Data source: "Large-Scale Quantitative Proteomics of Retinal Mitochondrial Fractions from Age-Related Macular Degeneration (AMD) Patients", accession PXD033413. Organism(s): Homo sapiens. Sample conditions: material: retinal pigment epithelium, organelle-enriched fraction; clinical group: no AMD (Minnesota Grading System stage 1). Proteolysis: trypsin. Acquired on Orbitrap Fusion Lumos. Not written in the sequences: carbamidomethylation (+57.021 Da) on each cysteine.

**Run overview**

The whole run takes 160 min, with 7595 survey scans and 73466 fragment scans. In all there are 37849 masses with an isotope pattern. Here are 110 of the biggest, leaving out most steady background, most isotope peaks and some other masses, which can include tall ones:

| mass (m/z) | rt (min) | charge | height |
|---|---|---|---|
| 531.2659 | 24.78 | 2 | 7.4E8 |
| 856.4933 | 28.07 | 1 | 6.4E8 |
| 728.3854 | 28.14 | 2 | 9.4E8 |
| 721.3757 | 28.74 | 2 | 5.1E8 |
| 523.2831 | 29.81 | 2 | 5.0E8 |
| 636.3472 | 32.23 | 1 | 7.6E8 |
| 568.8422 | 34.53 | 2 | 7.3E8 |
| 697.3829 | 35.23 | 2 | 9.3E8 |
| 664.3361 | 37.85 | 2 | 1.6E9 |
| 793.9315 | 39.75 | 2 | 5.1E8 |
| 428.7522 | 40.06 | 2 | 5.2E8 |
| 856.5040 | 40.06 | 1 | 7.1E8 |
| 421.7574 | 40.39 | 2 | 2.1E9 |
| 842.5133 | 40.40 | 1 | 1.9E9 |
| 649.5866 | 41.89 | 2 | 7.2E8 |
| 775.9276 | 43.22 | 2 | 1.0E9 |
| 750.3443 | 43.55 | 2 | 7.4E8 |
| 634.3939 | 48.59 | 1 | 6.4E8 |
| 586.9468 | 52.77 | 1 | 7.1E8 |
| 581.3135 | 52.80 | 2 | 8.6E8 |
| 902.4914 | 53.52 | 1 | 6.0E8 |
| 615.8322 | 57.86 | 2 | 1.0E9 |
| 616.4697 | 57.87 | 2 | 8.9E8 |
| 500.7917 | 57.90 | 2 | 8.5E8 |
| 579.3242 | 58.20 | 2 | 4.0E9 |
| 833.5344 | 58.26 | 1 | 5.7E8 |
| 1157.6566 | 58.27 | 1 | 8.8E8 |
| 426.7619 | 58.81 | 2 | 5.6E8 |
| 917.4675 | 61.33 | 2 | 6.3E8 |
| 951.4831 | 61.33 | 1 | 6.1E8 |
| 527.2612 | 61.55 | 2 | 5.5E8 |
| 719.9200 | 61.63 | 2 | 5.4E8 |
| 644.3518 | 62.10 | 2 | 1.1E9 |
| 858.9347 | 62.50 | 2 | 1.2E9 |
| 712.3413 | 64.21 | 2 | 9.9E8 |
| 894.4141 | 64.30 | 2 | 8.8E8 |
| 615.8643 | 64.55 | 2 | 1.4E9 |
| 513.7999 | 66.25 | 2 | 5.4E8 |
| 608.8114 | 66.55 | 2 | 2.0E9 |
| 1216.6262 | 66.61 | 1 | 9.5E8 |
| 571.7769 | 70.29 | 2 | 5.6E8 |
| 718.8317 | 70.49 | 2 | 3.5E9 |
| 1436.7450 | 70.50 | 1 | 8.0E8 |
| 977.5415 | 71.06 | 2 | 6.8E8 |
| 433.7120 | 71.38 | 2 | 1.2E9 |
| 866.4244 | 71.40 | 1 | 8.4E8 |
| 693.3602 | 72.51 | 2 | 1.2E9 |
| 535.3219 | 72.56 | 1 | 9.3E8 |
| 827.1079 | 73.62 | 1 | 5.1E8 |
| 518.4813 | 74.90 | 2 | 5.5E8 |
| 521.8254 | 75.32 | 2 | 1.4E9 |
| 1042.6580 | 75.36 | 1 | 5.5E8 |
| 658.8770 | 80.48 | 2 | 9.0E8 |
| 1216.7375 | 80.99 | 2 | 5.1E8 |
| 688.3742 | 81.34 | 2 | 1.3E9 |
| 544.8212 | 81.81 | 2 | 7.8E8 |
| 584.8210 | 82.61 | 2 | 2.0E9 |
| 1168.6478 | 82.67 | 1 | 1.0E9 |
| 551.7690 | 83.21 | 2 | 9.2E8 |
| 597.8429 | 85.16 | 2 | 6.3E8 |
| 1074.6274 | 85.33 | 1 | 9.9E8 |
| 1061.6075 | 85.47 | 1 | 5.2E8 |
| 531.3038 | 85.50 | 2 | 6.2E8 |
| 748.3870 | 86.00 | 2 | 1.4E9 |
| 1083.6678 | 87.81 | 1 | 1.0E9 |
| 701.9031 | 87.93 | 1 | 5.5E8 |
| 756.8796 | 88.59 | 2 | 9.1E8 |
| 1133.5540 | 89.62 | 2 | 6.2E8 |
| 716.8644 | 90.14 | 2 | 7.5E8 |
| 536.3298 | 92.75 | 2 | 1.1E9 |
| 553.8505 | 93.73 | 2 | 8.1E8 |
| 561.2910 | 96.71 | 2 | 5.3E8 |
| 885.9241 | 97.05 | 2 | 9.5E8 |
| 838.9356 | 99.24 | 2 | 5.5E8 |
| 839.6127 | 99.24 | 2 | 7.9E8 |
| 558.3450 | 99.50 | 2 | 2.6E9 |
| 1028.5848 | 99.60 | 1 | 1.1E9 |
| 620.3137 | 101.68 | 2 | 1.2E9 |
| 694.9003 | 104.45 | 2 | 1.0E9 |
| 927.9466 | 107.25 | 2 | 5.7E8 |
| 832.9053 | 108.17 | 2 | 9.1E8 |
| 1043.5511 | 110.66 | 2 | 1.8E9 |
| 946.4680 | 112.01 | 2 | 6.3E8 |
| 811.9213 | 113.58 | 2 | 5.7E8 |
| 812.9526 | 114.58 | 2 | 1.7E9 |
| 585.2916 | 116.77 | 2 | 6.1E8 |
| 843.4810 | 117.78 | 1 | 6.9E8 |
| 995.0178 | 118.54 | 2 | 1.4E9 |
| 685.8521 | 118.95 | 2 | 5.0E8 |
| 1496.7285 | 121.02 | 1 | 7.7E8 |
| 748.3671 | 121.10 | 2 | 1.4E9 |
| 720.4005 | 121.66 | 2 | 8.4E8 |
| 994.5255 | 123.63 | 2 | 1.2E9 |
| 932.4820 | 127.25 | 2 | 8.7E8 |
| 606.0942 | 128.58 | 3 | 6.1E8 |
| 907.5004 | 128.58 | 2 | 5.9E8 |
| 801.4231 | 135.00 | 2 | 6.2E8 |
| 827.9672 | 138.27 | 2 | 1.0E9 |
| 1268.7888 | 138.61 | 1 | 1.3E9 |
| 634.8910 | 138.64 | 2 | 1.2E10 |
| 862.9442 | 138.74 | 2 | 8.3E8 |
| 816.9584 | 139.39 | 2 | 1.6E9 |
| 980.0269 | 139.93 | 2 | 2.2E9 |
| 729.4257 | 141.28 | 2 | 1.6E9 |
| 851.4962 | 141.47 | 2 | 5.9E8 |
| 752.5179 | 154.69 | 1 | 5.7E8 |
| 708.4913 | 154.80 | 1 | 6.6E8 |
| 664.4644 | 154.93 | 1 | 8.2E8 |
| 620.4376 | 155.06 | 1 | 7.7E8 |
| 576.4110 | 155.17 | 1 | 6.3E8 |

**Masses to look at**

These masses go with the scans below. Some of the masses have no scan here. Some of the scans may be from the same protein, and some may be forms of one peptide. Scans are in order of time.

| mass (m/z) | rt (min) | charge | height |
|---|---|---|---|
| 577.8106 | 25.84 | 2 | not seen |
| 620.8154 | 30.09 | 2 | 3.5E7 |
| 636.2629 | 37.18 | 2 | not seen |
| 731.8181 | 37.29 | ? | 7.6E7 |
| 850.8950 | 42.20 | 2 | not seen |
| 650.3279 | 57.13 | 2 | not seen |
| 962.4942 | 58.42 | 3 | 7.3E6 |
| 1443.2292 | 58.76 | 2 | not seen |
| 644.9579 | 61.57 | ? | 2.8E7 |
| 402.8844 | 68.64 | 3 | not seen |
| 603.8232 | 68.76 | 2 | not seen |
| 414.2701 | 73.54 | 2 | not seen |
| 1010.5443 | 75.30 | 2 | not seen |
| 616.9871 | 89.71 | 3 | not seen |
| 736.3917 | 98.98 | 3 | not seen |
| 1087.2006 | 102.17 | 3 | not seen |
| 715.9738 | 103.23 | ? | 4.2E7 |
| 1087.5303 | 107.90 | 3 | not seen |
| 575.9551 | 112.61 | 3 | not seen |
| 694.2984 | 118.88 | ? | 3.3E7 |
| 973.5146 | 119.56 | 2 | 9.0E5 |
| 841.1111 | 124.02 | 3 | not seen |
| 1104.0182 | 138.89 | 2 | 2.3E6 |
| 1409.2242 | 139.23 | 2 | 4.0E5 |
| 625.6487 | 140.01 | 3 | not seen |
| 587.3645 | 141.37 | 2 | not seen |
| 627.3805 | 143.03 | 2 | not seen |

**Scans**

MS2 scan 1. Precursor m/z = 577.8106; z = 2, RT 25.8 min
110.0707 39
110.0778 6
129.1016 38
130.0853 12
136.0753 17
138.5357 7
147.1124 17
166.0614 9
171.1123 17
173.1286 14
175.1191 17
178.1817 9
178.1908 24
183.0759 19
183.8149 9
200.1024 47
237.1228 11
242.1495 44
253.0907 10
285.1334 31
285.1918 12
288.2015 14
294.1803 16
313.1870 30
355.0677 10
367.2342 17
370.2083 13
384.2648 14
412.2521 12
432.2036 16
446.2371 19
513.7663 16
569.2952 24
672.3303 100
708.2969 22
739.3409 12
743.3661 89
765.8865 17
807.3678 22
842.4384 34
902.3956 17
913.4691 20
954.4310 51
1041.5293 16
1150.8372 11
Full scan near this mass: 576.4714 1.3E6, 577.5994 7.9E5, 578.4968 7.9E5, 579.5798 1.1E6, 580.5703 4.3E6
Proposed peptides:
- LGAAVAPEGNQK, very strong, 99%
Fragment annotation: 672.3303 -> y6; 743.3661 -> y7; 200.1024 -> GAA internal; 242.1495 -> b3; 129.1016 -> y1-H2O; 842.4384 -> y8; 313.1870 -> b4; 569.2952 -> precursor-NH3^2; 913.4691 -> y9; 446.2371 -> y4; 171.1123 -> b2; 147.1124 -> y1; 1041.5293 -> y11; 285.1918 -> a4; 130.0853 -> y1-NH3; 412.2521 -> b5

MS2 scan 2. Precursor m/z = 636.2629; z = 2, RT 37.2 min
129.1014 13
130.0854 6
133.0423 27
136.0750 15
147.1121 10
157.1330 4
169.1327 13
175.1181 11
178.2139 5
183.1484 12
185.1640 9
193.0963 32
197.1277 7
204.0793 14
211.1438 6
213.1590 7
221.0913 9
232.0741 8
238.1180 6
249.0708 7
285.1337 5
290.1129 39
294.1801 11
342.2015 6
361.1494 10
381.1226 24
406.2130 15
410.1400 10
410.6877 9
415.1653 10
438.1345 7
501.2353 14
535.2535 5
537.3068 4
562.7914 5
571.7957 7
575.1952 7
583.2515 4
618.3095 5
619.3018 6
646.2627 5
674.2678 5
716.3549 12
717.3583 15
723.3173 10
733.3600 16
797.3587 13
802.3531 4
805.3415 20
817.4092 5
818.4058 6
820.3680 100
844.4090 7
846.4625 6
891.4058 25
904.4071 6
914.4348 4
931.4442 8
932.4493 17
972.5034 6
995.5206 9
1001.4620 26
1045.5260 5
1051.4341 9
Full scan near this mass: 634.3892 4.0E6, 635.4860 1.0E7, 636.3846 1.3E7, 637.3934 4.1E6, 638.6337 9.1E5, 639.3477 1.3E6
Proposed peptides:
- GYCAPGMECVK, very strong, 99%
Fragment annotation: 820.3680 -> y7; 193.0963 -> a2; 133.0423 -> immonium C(cam); 891.4058 -> y8; 381.1226 -> b3; 136.0750 -> immonium Y; 406.2130 -> y3; 129.1014 -> y1-H2O; 147.1121 -> y1; 415.1653 -> PGME internal; 723.3173 -> y6; 221.0913 -> b2; 1051.4341 -> y9; 410.6877 -> y7^2; 575.1952 -> PGMEC internal; 130.0854 -> y1-NH3; 535.2535 -> y4; 802.3531 -> y7-H2O
Probably co-isolated: GAPLNTPVTEDR [z=2] - 175.1181 -> y1; 619.3018 -> y5; 716.3549 -> y6; 817.4092 -> y7; 931.4442 -> y8

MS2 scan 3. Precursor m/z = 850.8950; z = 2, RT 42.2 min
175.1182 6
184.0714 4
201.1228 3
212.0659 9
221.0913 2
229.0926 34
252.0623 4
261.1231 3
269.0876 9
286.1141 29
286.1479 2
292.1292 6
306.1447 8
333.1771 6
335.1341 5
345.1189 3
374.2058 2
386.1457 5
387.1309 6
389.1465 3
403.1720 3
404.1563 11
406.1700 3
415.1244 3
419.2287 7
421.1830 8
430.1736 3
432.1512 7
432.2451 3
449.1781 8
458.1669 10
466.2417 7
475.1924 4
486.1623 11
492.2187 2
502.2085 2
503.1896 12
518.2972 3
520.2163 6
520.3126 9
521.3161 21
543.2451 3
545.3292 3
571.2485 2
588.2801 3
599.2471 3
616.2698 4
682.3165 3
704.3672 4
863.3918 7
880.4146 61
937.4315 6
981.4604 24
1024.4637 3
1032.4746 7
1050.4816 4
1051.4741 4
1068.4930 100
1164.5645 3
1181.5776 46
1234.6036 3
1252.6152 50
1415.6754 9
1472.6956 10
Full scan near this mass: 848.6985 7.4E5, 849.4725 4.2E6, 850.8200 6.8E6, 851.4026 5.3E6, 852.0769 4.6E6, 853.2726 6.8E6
Proposed peptides:
- NNGYAISTPTSEQYR, very strong, 99%
Fragment annotation: 1068.4930 -> y9; 880.4146 -> y7; 1252.6152 -> y11; 1181.5776 -> y10; 229.0926 -> b2; 286.1141 -> b3; 981.4604 -> y8; 503.1896 -> b5-NH3; 1472.6956 -> y13; 1415.6754 -> y12; 212.0659 -> b2-NH3; 269.0876 -> b3-NH3; 449.1781 -> b4; 421.1830 -> a4; 863.3918 -> y7-NH3; 432.1512 -> b4-NH3; 466.2417 -> y3; 520.2163 -> b5; 292.1292 -> QY internal; 175.1182 -> y1; 335.1341 -> NGY internal; 1051.4741 -> y9-NH3; 616.2698 -> b6-NH3; 1050.4816 -> y9-H2O; 406.1700 -> NGYA internal; 1234.6036 -> y11-H2O; 682.3165 -> y5; 201.1228 -> IS internal; 502.2085 -> b5-H2O; 492.2187 -> a5; 221.0913 -> GY internal

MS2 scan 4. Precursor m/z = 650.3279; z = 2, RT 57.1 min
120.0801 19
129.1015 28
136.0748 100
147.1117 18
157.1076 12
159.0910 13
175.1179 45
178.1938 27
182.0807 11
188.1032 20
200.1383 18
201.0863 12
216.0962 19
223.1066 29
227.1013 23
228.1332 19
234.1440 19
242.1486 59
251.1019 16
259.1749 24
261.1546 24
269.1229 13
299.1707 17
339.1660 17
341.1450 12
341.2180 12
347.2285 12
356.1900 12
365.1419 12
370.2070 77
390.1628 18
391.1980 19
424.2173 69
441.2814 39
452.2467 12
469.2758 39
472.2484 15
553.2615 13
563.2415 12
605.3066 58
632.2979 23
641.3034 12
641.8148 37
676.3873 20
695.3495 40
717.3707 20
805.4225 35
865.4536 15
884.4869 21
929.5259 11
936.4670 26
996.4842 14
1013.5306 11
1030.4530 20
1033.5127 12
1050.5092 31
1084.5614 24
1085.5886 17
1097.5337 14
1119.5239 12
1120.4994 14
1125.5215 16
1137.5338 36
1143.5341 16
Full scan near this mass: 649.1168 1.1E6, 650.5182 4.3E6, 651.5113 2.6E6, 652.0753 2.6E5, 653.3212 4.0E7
Proposed peptides:
- RIFYDGIMER, very strong, 99%
Fragment annotation: 136.0748 -> immonium Y; 424.2173 -> b7-H2O^2; 605.3066 -> y5; 175.1179 -> y1; 695.3495 -> b5; 641.8148 -> precursor-NH3^2; 1030.4530 -> y8; 120.0801 -> immonium F; 339.1660 -> b5-H2O^2; 1143.5341 -> y9; 1125.5215 -> b9; 865.4536 -> b7; 1097.5337 -> a9; 996.4842 -> b8; 157.1076 -> y1-H2O
Probably co-isolated: YSNMEESLLSK [z=2] - 147.1117 -> y1; 234.1440 -> y2; 251.1019 -> b2; 347.2285 -> y3; 365.1419 -> b3; 805.4225 -> y7; 936.4670 -> y8; 1050.5092 -> y9; 1137.5338 -> y10

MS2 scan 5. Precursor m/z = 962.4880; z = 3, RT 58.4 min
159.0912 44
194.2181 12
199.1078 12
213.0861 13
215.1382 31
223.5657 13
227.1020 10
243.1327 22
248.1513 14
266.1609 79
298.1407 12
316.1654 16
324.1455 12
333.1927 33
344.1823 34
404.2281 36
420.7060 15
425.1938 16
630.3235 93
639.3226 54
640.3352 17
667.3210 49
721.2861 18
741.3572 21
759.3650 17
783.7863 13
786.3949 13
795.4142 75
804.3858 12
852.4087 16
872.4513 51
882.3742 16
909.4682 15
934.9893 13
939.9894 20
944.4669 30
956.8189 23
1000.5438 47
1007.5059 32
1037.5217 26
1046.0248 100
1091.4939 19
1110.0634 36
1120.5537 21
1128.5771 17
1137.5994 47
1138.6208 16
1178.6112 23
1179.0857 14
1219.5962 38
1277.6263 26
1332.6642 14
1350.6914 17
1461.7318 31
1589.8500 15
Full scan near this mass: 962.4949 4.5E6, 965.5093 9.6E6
Proposed peptides:
- IETWHKPDLGTQENVHKLEPEAWK, very strong, 99%
Fragment annotation: 1046.0248 -> y18^2; 630.3235 -> y5; 266.1609 -> HK internal; 795.4142 -> b6; 639.3226 -> a5; 872.4513 -> y7; 667.3210 -> b5; 1137.5994 -> y9; 1000.5438 -> y8; 159.0912 -> immonium W; 1110.0634 -> y19^2; 404.2281 -> y3; 344.1823 -> b3; 333.1927 -> y2; 1007.5059 -> b8; 1461.7318 -> y12-H2O; 215.1382 -> a2; 1037.5217 -> y18-NH3^2; 1178.6112 -> y20^2; 956.8189 -> precursor-NH3^3; 243.1327 -> b2; 741.3572 -> y6-H2O; 939.9894 -> y16^2; 1350.6914 -> y11; 759.3650 -> y6; 1128.5771 -> b19^2; 425.1938 -> TWH internal; 316.1654 -> y2-NH3; 213.0861 -> PD internal; 199.1078 -> EP-CO internal; 324.1455 -> WH internal; 298.1407 -> PEA internal; 227.1020 -> EP internal

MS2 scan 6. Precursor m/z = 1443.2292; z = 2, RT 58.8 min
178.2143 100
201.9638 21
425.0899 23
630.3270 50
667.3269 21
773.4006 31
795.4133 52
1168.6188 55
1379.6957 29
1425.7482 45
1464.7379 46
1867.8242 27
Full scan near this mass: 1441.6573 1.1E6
The same neutral mass as scan 5, at another charge and at about the same time. The peaks in common include that scan's b5, b6 and y5.
Proposed peptides:
- IETWHKPDLGTQENVHKLEPEAWK, weak, 60%
Fragment annotation: 795.4133 -> b6; 630.3270 -> y5; 667.3269 -> b5

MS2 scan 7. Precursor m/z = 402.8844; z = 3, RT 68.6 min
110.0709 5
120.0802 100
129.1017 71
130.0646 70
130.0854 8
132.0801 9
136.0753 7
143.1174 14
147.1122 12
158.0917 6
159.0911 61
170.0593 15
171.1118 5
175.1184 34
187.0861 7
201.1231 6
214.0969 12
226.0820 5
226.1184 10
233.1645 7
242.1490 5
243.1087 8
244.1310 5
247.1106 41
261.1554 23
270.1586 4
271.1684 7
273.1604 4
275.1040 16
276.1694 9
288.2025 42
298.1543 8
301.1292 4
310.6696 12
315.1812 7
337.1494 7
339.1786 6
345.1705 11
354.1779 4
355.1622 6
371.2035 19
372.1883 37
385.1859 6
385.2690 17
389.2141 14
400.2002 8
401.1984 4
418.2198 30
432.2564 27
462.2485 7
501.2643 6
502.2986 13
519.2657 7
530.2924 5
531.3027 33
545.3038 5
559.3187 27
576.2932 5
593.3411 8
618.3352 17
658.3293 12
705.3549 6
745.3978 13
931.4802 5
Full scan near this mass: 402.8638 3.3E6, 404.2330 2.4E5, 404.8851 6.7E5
Proposed peptides:
- FKWWGLQNK, very strong, 99%
Fragment annotation: 120.0802 -> immonium F; 129.1017 -> y1-H2O; 159.0911 -> immonium W; 372.1883 -> y3-NH3; 559.3187 -> y5; 261.1554 -> y2; 371.2035 -> y3-H2O; 389.2141 -> y3; 745.3978 -> y6; 502.2986 -> y4; 147.1122 -> y1; 276.1694 -> b2; 130.0854 -> y1-NH3; 462.2485 -> b3; 705.3549 -> b5; 931.4802 -> y7; 244.1310 -> y2-NH3; 530.2924 -> y8^2

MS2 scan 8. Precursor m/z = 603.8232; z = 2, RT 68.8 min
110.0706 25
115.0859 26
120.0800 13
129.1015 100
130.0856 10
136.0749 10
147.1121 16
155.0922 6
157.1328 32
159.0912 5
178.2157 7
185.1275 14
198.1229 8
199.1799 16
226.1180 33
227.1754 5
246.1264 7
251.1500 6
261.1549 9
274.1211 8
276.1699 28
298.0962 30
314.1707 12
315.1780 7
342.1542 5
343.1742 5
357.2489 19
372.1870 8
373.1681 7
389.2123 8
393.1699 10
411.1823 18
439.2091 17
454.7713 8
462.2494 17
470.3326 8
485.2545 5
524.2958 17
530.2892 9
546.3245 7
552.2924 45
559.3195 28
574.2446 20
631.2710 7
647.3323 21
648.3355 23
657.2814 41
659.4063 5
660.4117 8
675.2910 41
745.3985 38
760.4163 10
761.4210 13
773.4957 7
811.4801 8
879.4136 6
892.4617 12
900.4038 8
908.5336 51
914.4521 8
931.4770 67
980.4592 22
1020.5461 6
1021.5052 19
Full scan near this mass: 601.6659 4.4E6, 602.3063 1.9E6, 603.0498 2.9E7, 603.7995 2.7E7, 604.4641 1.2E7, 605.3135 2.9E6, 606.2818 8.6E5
The same neutral mass as scan 7, at another charge and at about the same time. Shared peaks include scan 7's b3, y1, y2, y3, y5, y6, y7 and y8^2.
Proposed peptides:
- FKWWGLQNK, very strong, 99%
Fragment annotation: 129.1015 -> y1-H2O; 931.4770 -> y7; 745.3985 -> y6; 559.3195 -> y5; 276.1699 -> b2; 462.2494 -> b3; 147.1121 -> y1; 120.0800 -> immonium F; 130.0856 -> y1-NH3; 261.1549 -> y2; 530.2892 -> y8^2; 372.1870 -> y3-NH3; 914.4521 -> y7-NH3; 389.2123 -> y3; 159.0912 -> immonium W

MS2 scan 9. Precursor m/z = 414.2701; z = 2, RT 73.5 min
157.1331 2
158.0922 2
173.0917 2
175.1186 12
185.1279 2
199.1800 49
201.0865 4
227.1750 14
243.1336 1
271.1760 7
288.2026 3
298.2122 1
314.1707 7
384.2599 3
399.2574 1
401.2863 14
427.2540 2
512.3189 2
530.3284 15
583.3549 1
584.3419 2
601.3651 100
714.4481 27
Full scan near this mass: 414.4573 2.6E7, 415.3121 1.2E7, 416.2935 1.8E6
Proposed peptides:
- LLAEILR, strong, 90%
Fragment annotation: 601.3651 -> y5; 199.1800 -> a2; 714.4481 -> y6; 530.3284 -> y4; 227.1750 -> b2; 401.2863 -> y3; 175.1186 -> y1; 314.1707 -> LAE internal; 271.1760 -> y2-NH3; 201.0865 -> AE internal; 288.2026 -> y2; 384.2599 -> y3-NH3; 157.1331 -> LA-CO internal; 584.3419 -> y5-NH3; 185.1279 -> LA internal; 512.3189 -> y4-H2O; 427.2540 -> b4; 158.0922 -> y1-NH3; 173.0917 -> AE-CO internal; 583.3549 -> y5-H2O; 243.1336 -> EI internal; 298.2122 -> b3; 399.2574 -> a4

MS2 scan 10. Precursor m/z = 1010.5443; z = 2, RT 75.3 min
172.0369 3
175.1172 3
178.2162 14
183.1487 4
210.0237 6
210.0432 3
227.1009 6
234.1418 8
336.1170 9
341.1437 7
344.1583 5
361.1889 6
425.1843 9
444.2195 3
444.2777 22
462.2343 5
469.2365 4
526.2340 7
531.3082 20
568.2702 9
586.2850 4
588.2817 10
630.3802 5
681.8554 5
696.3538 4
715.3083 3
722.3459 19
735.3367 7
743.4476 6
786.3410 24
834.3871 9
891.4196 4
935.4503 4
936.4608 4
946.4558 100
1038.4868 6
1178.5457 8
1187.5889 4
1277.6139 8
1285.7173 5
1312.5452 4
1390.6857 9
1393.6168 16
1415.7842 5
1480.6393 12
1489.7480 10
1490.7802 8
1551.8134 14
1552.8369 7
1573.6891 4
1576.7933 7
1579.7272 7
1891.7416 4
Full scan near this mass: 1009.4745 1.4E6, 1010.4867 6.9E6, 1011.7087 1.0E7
Proposed peptides:
- GGPEKHEVTGWVLVSPLSK, very strong, 99%
Fragment annotation: 444.2777 -> y4; 531.3082 -> y5; 1489.7480 -> b14; 588.2817 -> b6-H2O; 1390.6857 -> b13; 234.1418 -> y2; 1277.6139 -> b12; 1178.5457 -> b11; 341.1437 -> b4; 1576.7933 -> b15; 735.3367 -> b7; 630.3802 -> y6; 936.4608 -> b9 M+1; 935.4503 -> b9; 469.2365 -> b5; 444.2195 -> VTGW internal

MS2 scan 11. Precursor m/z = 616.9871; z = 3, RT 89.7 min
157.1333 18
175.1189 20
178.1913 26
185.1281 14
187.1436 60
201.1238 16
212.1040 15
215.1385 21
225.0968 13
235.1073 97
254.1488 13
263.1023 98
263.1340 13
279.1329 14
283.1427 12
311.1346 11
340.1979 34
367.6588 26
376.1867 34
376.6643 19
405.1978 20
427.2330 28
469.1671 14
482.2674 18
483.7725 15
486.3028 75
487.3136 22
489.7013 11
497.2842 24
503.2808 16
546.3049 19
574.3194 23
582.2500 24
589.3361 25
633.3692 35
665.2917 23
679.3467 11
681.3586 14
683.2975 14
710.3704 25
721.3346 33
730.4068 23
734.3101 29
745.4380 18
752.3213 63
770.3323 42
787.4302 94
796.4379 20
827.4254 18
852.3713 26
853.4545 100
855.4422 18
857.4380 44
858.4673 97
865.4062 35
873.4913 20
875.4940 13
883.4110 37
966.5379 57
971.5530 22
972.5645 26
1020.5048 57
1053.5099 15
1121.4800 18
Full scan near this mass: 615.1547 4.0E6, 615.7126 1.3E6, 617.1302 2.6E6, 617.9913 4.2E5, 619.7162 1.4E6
Proposed peptides:
- HSDELTSLLGYFPNKK, very strong, 99%
Fragment annotation: 853.4545 -> y7; 486.3028 -> y4; 752.3213 -> b7-H2O; 966.5379 -> y8; 770.3323 -> b7; 883.4110 -> b8; 865.4062 -> b8-H2O; 633.3692 -> y5; 340.1979 -> PNK internal; 427.2330 -> y7^2; 582.2500 -> b5; 665.2917 -> b6-H2O; 796.4379 -> y6; 376.6643 -> b7-H2O^2; 483.7725 -> y8^2; 1053.5099 -> b10; 683.2975 -> b6; 469.1671 -> b4; 225.0968 -> b2

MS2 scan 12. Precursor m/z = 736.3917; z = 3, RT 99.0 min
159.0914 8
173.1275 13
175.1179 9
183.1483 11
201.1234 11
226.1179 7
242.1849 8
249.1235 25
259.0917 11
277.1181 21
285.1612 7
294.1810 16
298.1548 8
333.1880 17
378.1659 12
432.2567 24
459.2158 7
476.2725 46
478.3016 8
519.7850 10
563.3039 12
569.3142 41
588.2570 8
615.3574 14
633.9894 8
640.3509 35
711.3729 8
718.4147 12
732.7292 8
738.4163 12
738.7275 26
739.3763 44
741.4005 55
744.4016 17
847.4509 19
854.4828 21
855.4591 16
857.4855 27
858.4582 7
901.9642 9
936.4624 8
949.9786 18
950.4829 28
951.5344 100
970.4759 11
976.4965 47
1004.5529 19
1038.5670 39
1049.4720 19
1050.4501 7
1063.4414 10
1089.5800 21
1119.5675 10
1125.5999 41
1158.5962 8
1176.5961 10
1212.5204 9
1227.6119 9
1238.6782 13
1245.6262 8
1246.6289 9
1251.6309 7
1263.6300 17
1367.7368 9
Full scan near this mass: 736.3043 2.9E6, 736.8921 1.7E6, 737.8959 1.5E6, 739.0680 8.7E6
Proposed peptides:
- VAEGHNKMLSNVAERVTVPR, very weak, 35%
Fragment annotation: 857.4855 -> y15^2; 1263.6300 -> b12-NH3; 175.1179 -> y1

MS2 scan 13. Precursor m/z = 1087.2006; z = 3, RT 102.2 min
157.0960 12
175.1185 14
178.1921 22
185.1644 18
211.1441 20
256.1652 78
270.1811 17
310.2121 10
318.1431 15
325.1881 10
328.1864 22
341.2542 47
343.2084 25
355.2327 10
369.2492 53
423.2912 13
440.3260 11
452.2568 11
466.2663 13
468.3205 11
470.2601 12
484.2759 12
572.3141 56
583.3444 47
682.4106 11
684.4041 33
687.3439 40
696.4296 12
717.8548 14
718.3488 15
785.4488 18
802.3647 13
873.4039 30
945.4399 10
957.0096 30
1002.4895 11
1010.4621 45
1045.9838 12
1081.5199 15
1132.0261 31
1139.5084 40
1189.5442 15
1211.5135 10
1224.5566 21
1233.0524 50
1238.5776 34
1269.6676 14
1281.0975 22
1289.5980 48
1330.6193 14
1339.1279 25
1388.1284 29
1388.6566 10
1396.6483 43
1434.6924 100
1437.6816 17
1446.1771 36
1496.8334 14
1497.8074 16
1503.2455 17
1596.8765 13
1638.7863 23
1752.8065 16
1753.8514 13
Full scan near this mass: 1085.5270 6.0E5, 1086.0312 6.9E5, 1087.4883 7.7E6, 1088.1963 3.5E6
Proposed peptides:
- VGVIVDVLSDTASNHNGFPVVEHADDTQPAR, very strong, 99%
Fragment annotation: 1434.6924 -> y13; 256.1652 -> b3; 572.3141 -> y5; 369.2492 -> b4; 1233.0524 -> y23^2; 1289.5980 -> y24^2; 583.3444 -> b6; 341.2542 -> a4; 1010.4621 -> y9; 1396.6483 -> y26^2; 1139.5084 -> y10; 687.3439 -> y6; 1446.1771 -> y27^2; 1238.5776 -> y11; 1132.0261 -> y21^2; 873.4039 -> y8; 1388.1284 -> y26-NH3^2; 343.2084 -> y3; 1339.1279 -> y25^2; 1638.7863 -> y15; 1281.0975 -> y24-NH3^2; 328.1864 -> IVD internal; 1224.5566 -> y23-NH3^2; 270.1811 -> GVI internal; 1437.6816 -> y27-NH3^2; 1752.8065 -> y16; 1189.5442 -> y22^2; 717.8548 -> y13^2; 175.1185 -> y1; 1330.6193 -> y25-NH3^2; 802.3647 -> y7; 1045.9838 -> y19^2; 157.0960 -> b2; 682.4106 -> b7; 468.3205 -> b5; 440.3260 -> a5; 945.4399 -> y17^2

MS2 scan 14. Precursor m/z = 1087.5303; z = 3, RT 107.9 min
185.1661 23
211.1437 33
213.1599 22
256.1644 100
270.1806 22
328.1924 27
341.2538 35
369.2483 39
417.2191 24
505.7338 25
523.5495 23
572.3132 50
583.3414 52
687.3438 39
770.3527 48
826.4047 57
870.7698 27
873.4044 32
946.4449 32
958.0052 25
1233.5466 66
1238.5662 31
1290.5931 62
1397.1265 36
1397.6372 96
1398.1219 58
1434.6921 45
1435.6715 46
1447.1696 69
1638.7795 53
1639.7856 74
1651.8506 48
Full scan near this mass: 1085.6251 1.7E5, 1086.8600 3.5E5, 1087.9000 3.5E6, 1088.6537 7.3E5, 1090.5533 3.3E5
Proposed peptides:
- VGVIVDVLSDTASNHN[Deamidated]GFPVVEHADDTQPAR, very weak, 35%
Fragment annotation: 256.1644 -> b3; 1397.6372 -> y26^2 M+1; 1639.7856 -> y15 M+1; 1233.5466 -> y23^2; 1638.7795 -> y15; 583.3414 -> b6; 572.3132 -> y5; 1434.6921 -> y13; 369.2483 -> b4; 687.3438 -> y6; 1397.1265 -> y26^2; 341.2538 -> a4; 873.4044 -> y8; 1238.5662 -> y11; 505.7338 -> y9^2; 270.1806 -> GVI internal

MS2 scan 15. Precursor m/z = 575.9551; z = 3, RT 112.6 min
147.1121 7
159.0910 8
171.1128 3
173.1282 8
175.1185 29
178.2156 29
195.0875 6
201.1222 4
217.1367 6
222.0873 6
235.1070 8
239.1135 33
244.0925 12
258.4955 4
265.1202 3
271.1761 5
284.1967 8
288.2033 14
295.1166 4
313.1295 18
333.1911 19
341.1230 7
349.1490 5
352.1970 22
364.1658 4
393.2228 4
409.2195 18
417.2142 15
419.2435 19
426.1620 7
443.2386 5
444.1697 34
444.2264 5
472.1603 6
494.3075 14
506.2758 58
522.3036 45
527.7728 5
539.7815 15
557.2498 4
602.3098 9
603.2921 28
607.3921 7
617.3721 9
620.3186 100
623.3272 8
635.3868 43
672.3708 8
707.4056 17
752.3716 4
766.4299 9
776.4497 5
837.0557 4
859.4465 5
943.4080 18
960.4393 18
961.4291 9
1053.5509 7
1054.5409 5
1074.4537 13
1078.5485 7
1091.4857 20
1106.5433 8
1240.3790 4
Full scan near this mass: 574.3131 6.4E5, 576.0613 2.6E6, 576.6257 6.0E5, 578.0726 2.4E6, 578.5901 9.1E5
Proposed peptides:
- THLGLIMD[Dehydrated]GWNSMIR, strong, 85%
Fragment annotation: 620.3186 -> y5; 506.2758 -> y4; 522.3036 -> b5; 635.3868 -> b6; 239.1135 -> b2; 175.1185 -> y1; 603.2921 -> y5-NH3; 352.1970 -> b3; 1091.4857 -> y9; 419.2435 -> y3; 409.2195 -> b4; 960.4393 -> y8; 943.4080 -> y8-NH3; 288.2033 -> y2; 494.3075 -> a5; 1074.4537 -> y9-NH3; 602.3098 -> y5-H2O; 766.4299 -> b7; 617.3721 -> b6-H2O; 159.0910 -> immonium W; 1106.5433 -> b10; 284.1967 -> LGL internal; 341.1230 -> D[Dehydrated]GW internal; 1078.5485 -> a10; 607.3921 -> a6; 271.1761 -> y2-NH3; 171.1128 -> LG internal

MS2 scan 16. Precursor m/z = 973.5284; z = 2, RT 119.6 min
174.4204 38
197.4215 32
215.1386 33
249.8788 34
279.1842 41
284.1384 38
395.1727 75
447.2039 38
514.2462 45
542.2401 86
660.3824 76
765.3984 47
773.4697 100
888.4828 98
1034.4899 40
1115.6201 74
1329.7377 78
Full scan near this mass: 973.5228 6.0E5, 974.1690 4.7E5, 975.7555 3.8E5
Proposed peptides:
- AVPWYTINLDLPPYKR, strong, 90%
Fragment annotation: 773.4697 -> y6; 888.4828 -> y7; 1329.7377 -> y11; 660.3824 -> y5; 1115.6201 -> y9; 447.2039 -> PWY internal; 284.1384 -> PW internal; 215.1386 -> TI internal

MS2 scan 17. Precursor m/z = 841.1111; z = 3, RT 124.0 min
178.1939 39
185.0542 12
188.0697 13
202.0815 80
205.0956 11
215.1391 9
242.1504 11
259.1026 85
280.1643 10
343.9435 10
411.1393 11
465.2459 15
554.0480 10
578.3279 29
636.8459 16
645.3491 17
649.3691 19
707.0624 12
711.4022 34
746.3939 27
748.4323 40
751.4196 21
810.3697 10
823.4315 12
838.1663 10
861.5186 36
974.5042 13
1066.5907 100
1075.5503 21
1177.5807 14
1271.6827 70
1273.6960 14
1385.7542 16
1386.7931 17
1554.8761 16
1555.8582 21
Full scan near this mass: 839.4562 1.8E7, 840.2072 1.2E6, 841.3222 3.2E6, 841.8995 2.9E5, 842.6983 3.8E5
Proposed peptides:
- NSGMPPGAAAIAVLPVTLDTPMNRK, strong, 90%
Fragment annotation: 1066.5907 -> y21^2; 259.1026 -> b3; 202.0815 -> b2; 1271.6827 -> y11; 746.3939 -> y6; 1075.5503 -> y9; 645.3491 -> y5; 465.2459 -> PPGAAA internal; 974.5042 -> y8; 185.0542 -> b2-NH3; 215.1391 -> TL internal

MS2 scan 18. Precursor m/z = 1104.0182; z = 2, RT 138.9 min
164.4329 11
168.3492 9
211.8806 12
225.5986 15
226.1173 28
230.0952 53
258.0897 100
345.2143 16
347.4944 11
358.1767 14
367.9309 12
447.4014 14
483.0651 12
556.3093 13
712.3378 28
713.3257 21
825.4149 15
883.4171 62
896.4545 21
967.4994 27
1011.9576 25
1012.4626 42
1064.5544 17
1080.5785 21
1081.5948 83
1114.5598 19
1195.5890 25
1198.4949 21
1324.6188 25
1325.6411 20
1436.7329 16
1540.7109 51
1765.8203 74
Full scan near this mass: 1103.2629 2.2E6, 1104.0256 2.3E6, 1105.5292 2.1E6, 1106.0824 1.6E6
Proposed peptides:
- LAPCPQSEEDLAALFEASMK, strong, 90%
Fragment annotation: 1765.8203 -> y16; 883.4171 -> y16^2; 1540.7109 -> y14; 1012.4626 -> y18^2 M+1; 712.3378 -> y6; 967.4994 -> y9; 1195.5890 -> y11; 1011.9576 -> y18^2; 896.4545 -> y8; 1080.5785 -> y10; 825.4149 -> y7

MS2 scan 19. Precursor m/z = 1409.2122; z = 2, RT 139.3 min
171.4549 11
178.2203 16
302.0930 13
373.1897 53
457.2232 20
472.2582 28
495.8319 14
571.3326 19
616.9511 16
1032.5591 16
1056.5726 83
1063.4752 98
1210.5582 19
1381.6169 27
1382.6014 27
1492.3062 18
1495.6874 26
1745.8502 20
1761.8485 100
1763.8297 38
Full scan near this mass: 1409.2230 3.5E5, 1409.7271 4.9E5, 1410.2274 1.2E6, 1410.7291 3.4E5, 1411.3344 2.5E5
Proposed peptides:
- IMQVVDEKLPGLLGNFPGPFEEEMK, strong, 90%
Fragment annotation: 1761.8485 -> y16; 1063.4752 -> y9; 1056.5726 -> b9; 373.1897 -> b3; 472.2582 -> b4; 1381.6169 -> y12

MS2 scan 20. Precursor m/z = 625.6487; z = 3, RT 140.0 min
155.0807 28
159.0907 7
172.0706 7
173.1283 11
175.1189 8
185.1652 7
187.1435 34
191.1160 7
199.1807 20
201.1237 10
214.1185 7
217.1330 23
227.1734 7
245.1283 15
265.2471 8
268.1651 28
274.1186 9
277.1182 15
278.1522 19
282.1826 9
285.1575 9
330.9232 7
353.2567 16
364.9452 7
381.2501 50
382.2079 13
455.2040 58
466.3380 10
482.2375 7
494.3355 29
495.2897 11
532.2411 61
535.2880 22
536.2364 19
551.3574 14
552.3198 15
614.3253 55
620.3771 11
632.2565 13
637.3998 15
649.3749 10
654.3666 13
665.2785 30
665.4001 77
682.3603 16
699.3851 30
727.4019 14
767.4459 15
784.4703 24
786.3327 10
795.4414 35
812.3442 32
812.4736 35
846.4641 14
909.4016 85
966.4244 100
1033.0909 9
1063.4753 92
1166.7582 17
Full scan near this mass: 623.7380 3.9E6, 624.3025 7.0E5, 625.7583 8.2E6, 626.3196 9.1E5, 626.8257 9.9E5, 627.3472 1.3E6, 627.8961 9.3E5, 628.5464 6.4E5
Proposed peptides:
- LPGLLGNFPGPFEEEMK, very strong, 99%
Fragment annotation: 966.4244 -> y8; 1063.4753 -> y9; 909.4016 -> y7; 665.4001 -> b7; 532.2411 -> y9^2; 455.2040 -> y7^2; 381.2501 -> b4; 795.4414 -> b8-NH3; 812.4736 -> b8; 812.3442 -> y6; 665.2785 -> y5; 494.3355 -> b5; 155.0807 -> PG internal; 268.1651 -> b3; 784.4703 -> a8; 217.1330 -> FP-CO internal; 199.1807 -> LL-CO internal; 278.1522 -> y2; 536.2364 -> y4; 353.2567 -> a4; 245.1283 -> FP internal; 637.3998 -> a7; 277.1182 -> FE internal; 551.3574 -> b6; 632.2565 -> PFEEE internal; 466.3380 -> a5; 285.1575 -> LGN internal; 227.1734 -> LL internal; 172.0706 -> GN internal

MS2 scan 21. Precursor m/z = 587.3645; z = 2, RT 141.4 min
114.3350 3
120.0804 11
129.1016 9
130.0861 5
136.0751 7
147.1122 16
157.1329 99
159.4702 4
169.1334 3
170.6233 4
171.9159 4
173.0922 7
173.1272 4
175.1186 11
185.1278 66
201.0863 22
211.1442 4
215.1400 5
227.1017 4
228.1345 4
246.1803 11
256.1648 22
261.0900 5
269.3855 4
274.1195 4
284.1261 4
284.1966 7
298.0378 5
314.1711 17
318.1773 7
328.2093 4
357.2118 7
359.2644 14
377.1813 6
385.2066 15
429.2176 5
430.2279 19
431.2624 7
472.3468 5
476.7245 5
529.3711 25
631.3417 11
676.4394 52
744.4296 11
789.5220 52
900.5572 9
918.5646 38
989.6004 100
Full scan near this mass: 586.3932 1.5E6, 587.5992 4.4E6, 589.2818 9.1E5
Proposed peptides:
- ALAELFGLLVK, very strong, 99%
Fragment annotation: 989.6004 -> y9; 157.1329 -> a2; 185.1278 -> b2; 676.4394 -> y6; 789.5220 -> y7; 918.5646 -> y8; 529.3711 -> y5; 256.1648 -> b3; 201.0863 -> AE internal; 314.1711 -> LAE internal; 147.1122 -> y1; 385.2066 -> b4; 359.2644 -> y3; 246.1803 -> y2; 120.0804 -> immonium F; 900.5572 -> y8-H2O; 129.1016 -> y1-H2O; 284.1966 -> GLL internal; 357.2118 -> a4; 431.2624 -> LFGL internal; 173.0922 -> AE-CO internal; 472.3468 -> y4; 130.0861 -> y1-NH3

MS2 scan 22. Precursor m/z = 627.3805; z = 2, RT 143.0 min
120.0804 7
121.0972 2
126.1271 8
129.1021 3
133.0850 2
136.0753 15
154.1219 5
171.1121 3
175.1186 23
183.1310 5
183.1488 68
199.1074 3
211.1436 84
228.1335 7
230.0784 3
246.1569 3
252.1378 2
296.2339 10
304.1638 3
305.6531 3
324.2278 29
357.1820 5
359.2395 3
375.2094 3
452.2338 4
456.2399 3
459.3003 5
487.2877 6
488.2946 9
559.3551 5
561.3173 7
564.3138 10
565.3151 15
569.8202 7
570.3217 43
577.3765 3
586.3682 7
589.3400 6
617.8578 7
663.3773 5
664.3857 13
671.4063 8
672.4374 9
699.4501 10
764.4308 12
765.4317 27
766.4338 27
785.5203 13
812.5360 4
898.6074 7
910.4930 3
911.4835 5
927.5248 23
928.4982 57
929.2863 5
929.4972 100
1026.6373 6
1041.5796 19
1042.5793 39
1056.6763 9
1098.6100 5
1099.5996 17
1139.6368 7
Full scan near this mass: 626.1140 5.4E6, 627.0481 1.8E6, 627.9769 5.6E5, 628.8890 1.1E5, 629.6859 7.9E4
Proposed peptides:
- GGLVDLLQVLAR, strong, 90%
Fragment annotation: 175.1186 -> y1; 699.4501 -> y6; 228.1335 -> b3; 586.3682 -> y5; 1026.6373 -> y9; 812.5360 -> y7; 246.1569 -> y2; 359.2395 -> y3

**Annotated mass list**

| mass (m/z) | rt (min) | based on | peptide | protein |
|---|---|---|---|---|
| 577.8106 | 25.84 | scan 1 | LGAAVAPEGNQK | DMAC2 |
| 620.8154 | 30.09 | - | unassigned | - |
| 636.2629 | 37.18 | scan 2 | GYCAPGMECVK | IGFBP7 |
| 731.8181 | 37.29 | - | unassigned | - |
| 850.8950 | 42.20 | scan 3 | NNGYAISTPTSEQYR | BCKDHA |
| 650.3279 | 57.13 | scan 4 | RIFYDGIMER | NAT8L |
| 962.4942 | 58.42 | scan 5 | IETWHKPDLGTQENVHKLEPEAWK | PITPNA |
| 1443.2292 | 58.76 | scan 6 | IETWHKPDLGTQENVHKLEPEAWK (uncertain) | PITPNA, if the peptide is right |
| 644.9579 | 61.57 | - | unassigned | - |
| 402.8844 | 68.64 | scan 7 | FKWWGLQNK | PITPNA |
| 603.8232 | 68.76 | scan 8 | FKWWGLQNK | PITPNA |
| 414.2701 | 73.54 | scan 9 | LLAEILR | - |
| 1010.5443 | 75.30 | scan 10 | GGPEKHEVTGWVLVSPLSK | IGFBP7 |
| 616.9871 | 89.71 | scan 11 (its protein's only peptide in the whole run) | HSDELTSLLGYFPNKK | RAD50 (rests on one peptide) |
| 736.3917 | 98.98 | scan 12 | VAEGHNKMLSNVAERVTVPR (only a guess) | - |
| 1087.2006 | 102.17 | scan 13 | VGVIVDVLSDTASNHNGFPVVEHADDTQPAR | CLCN7 |
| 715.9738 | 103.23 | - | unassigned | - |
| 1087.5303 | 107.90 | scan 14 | VGVIVDVLSDTASNHN[Deamidated]GFPVVEHADDTQPAR (only a guess) | CLCN7, if the peptide is right |
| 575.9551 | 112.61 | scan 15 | THLGLIMD[Dehydrated]GWNSMIR | SACM1L |
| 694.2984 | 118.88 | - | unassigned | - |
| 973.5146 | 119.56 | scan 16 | AVPWYTINLDLPPYKR | ASAH1 |
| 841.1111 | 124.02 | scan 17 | NSGMPPGAAAIAVLPVTLDTPMNRK | QDPR |
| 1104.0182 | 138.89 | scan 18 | LAPCPQSEEDLAALFEASMK | ADHFE1 |
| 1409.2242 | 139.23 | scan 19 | IMQVVDEKLPGLLGNFPGPFEEEMK | ASAH1 |
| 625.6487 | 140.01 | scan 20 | LPGLLGNFPGPFEEEMK | ASAH1 |
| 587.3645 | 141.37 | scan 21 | ALAELFGLLVK | HUWE1 |
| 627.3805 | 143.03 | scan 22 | GGLVDLLQVLAR | AP5B1 |

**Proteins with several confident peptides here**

- Scans 2 and 10: 2 peptides of Insulin-like growth factor-binding protein 7 (IGFBP7, Q16270). These scans cover residues 79-89 and 222-240 of its 282 residues.
- Scans 5, 7 and 8: 2 peptides of Phosphatidylinositol transfer protein alpha isoform (PITPNA, Q00169). These scans cover residues 111-134 and 200-208 of its 270 residues. Scan 6 may belong here too.
- Scans 16, 19 and 20: 3 peptides of Acid ceramidase (ASAH1, Q13510). These scans cover residues 46-61 and 93-117 of its 395 residues.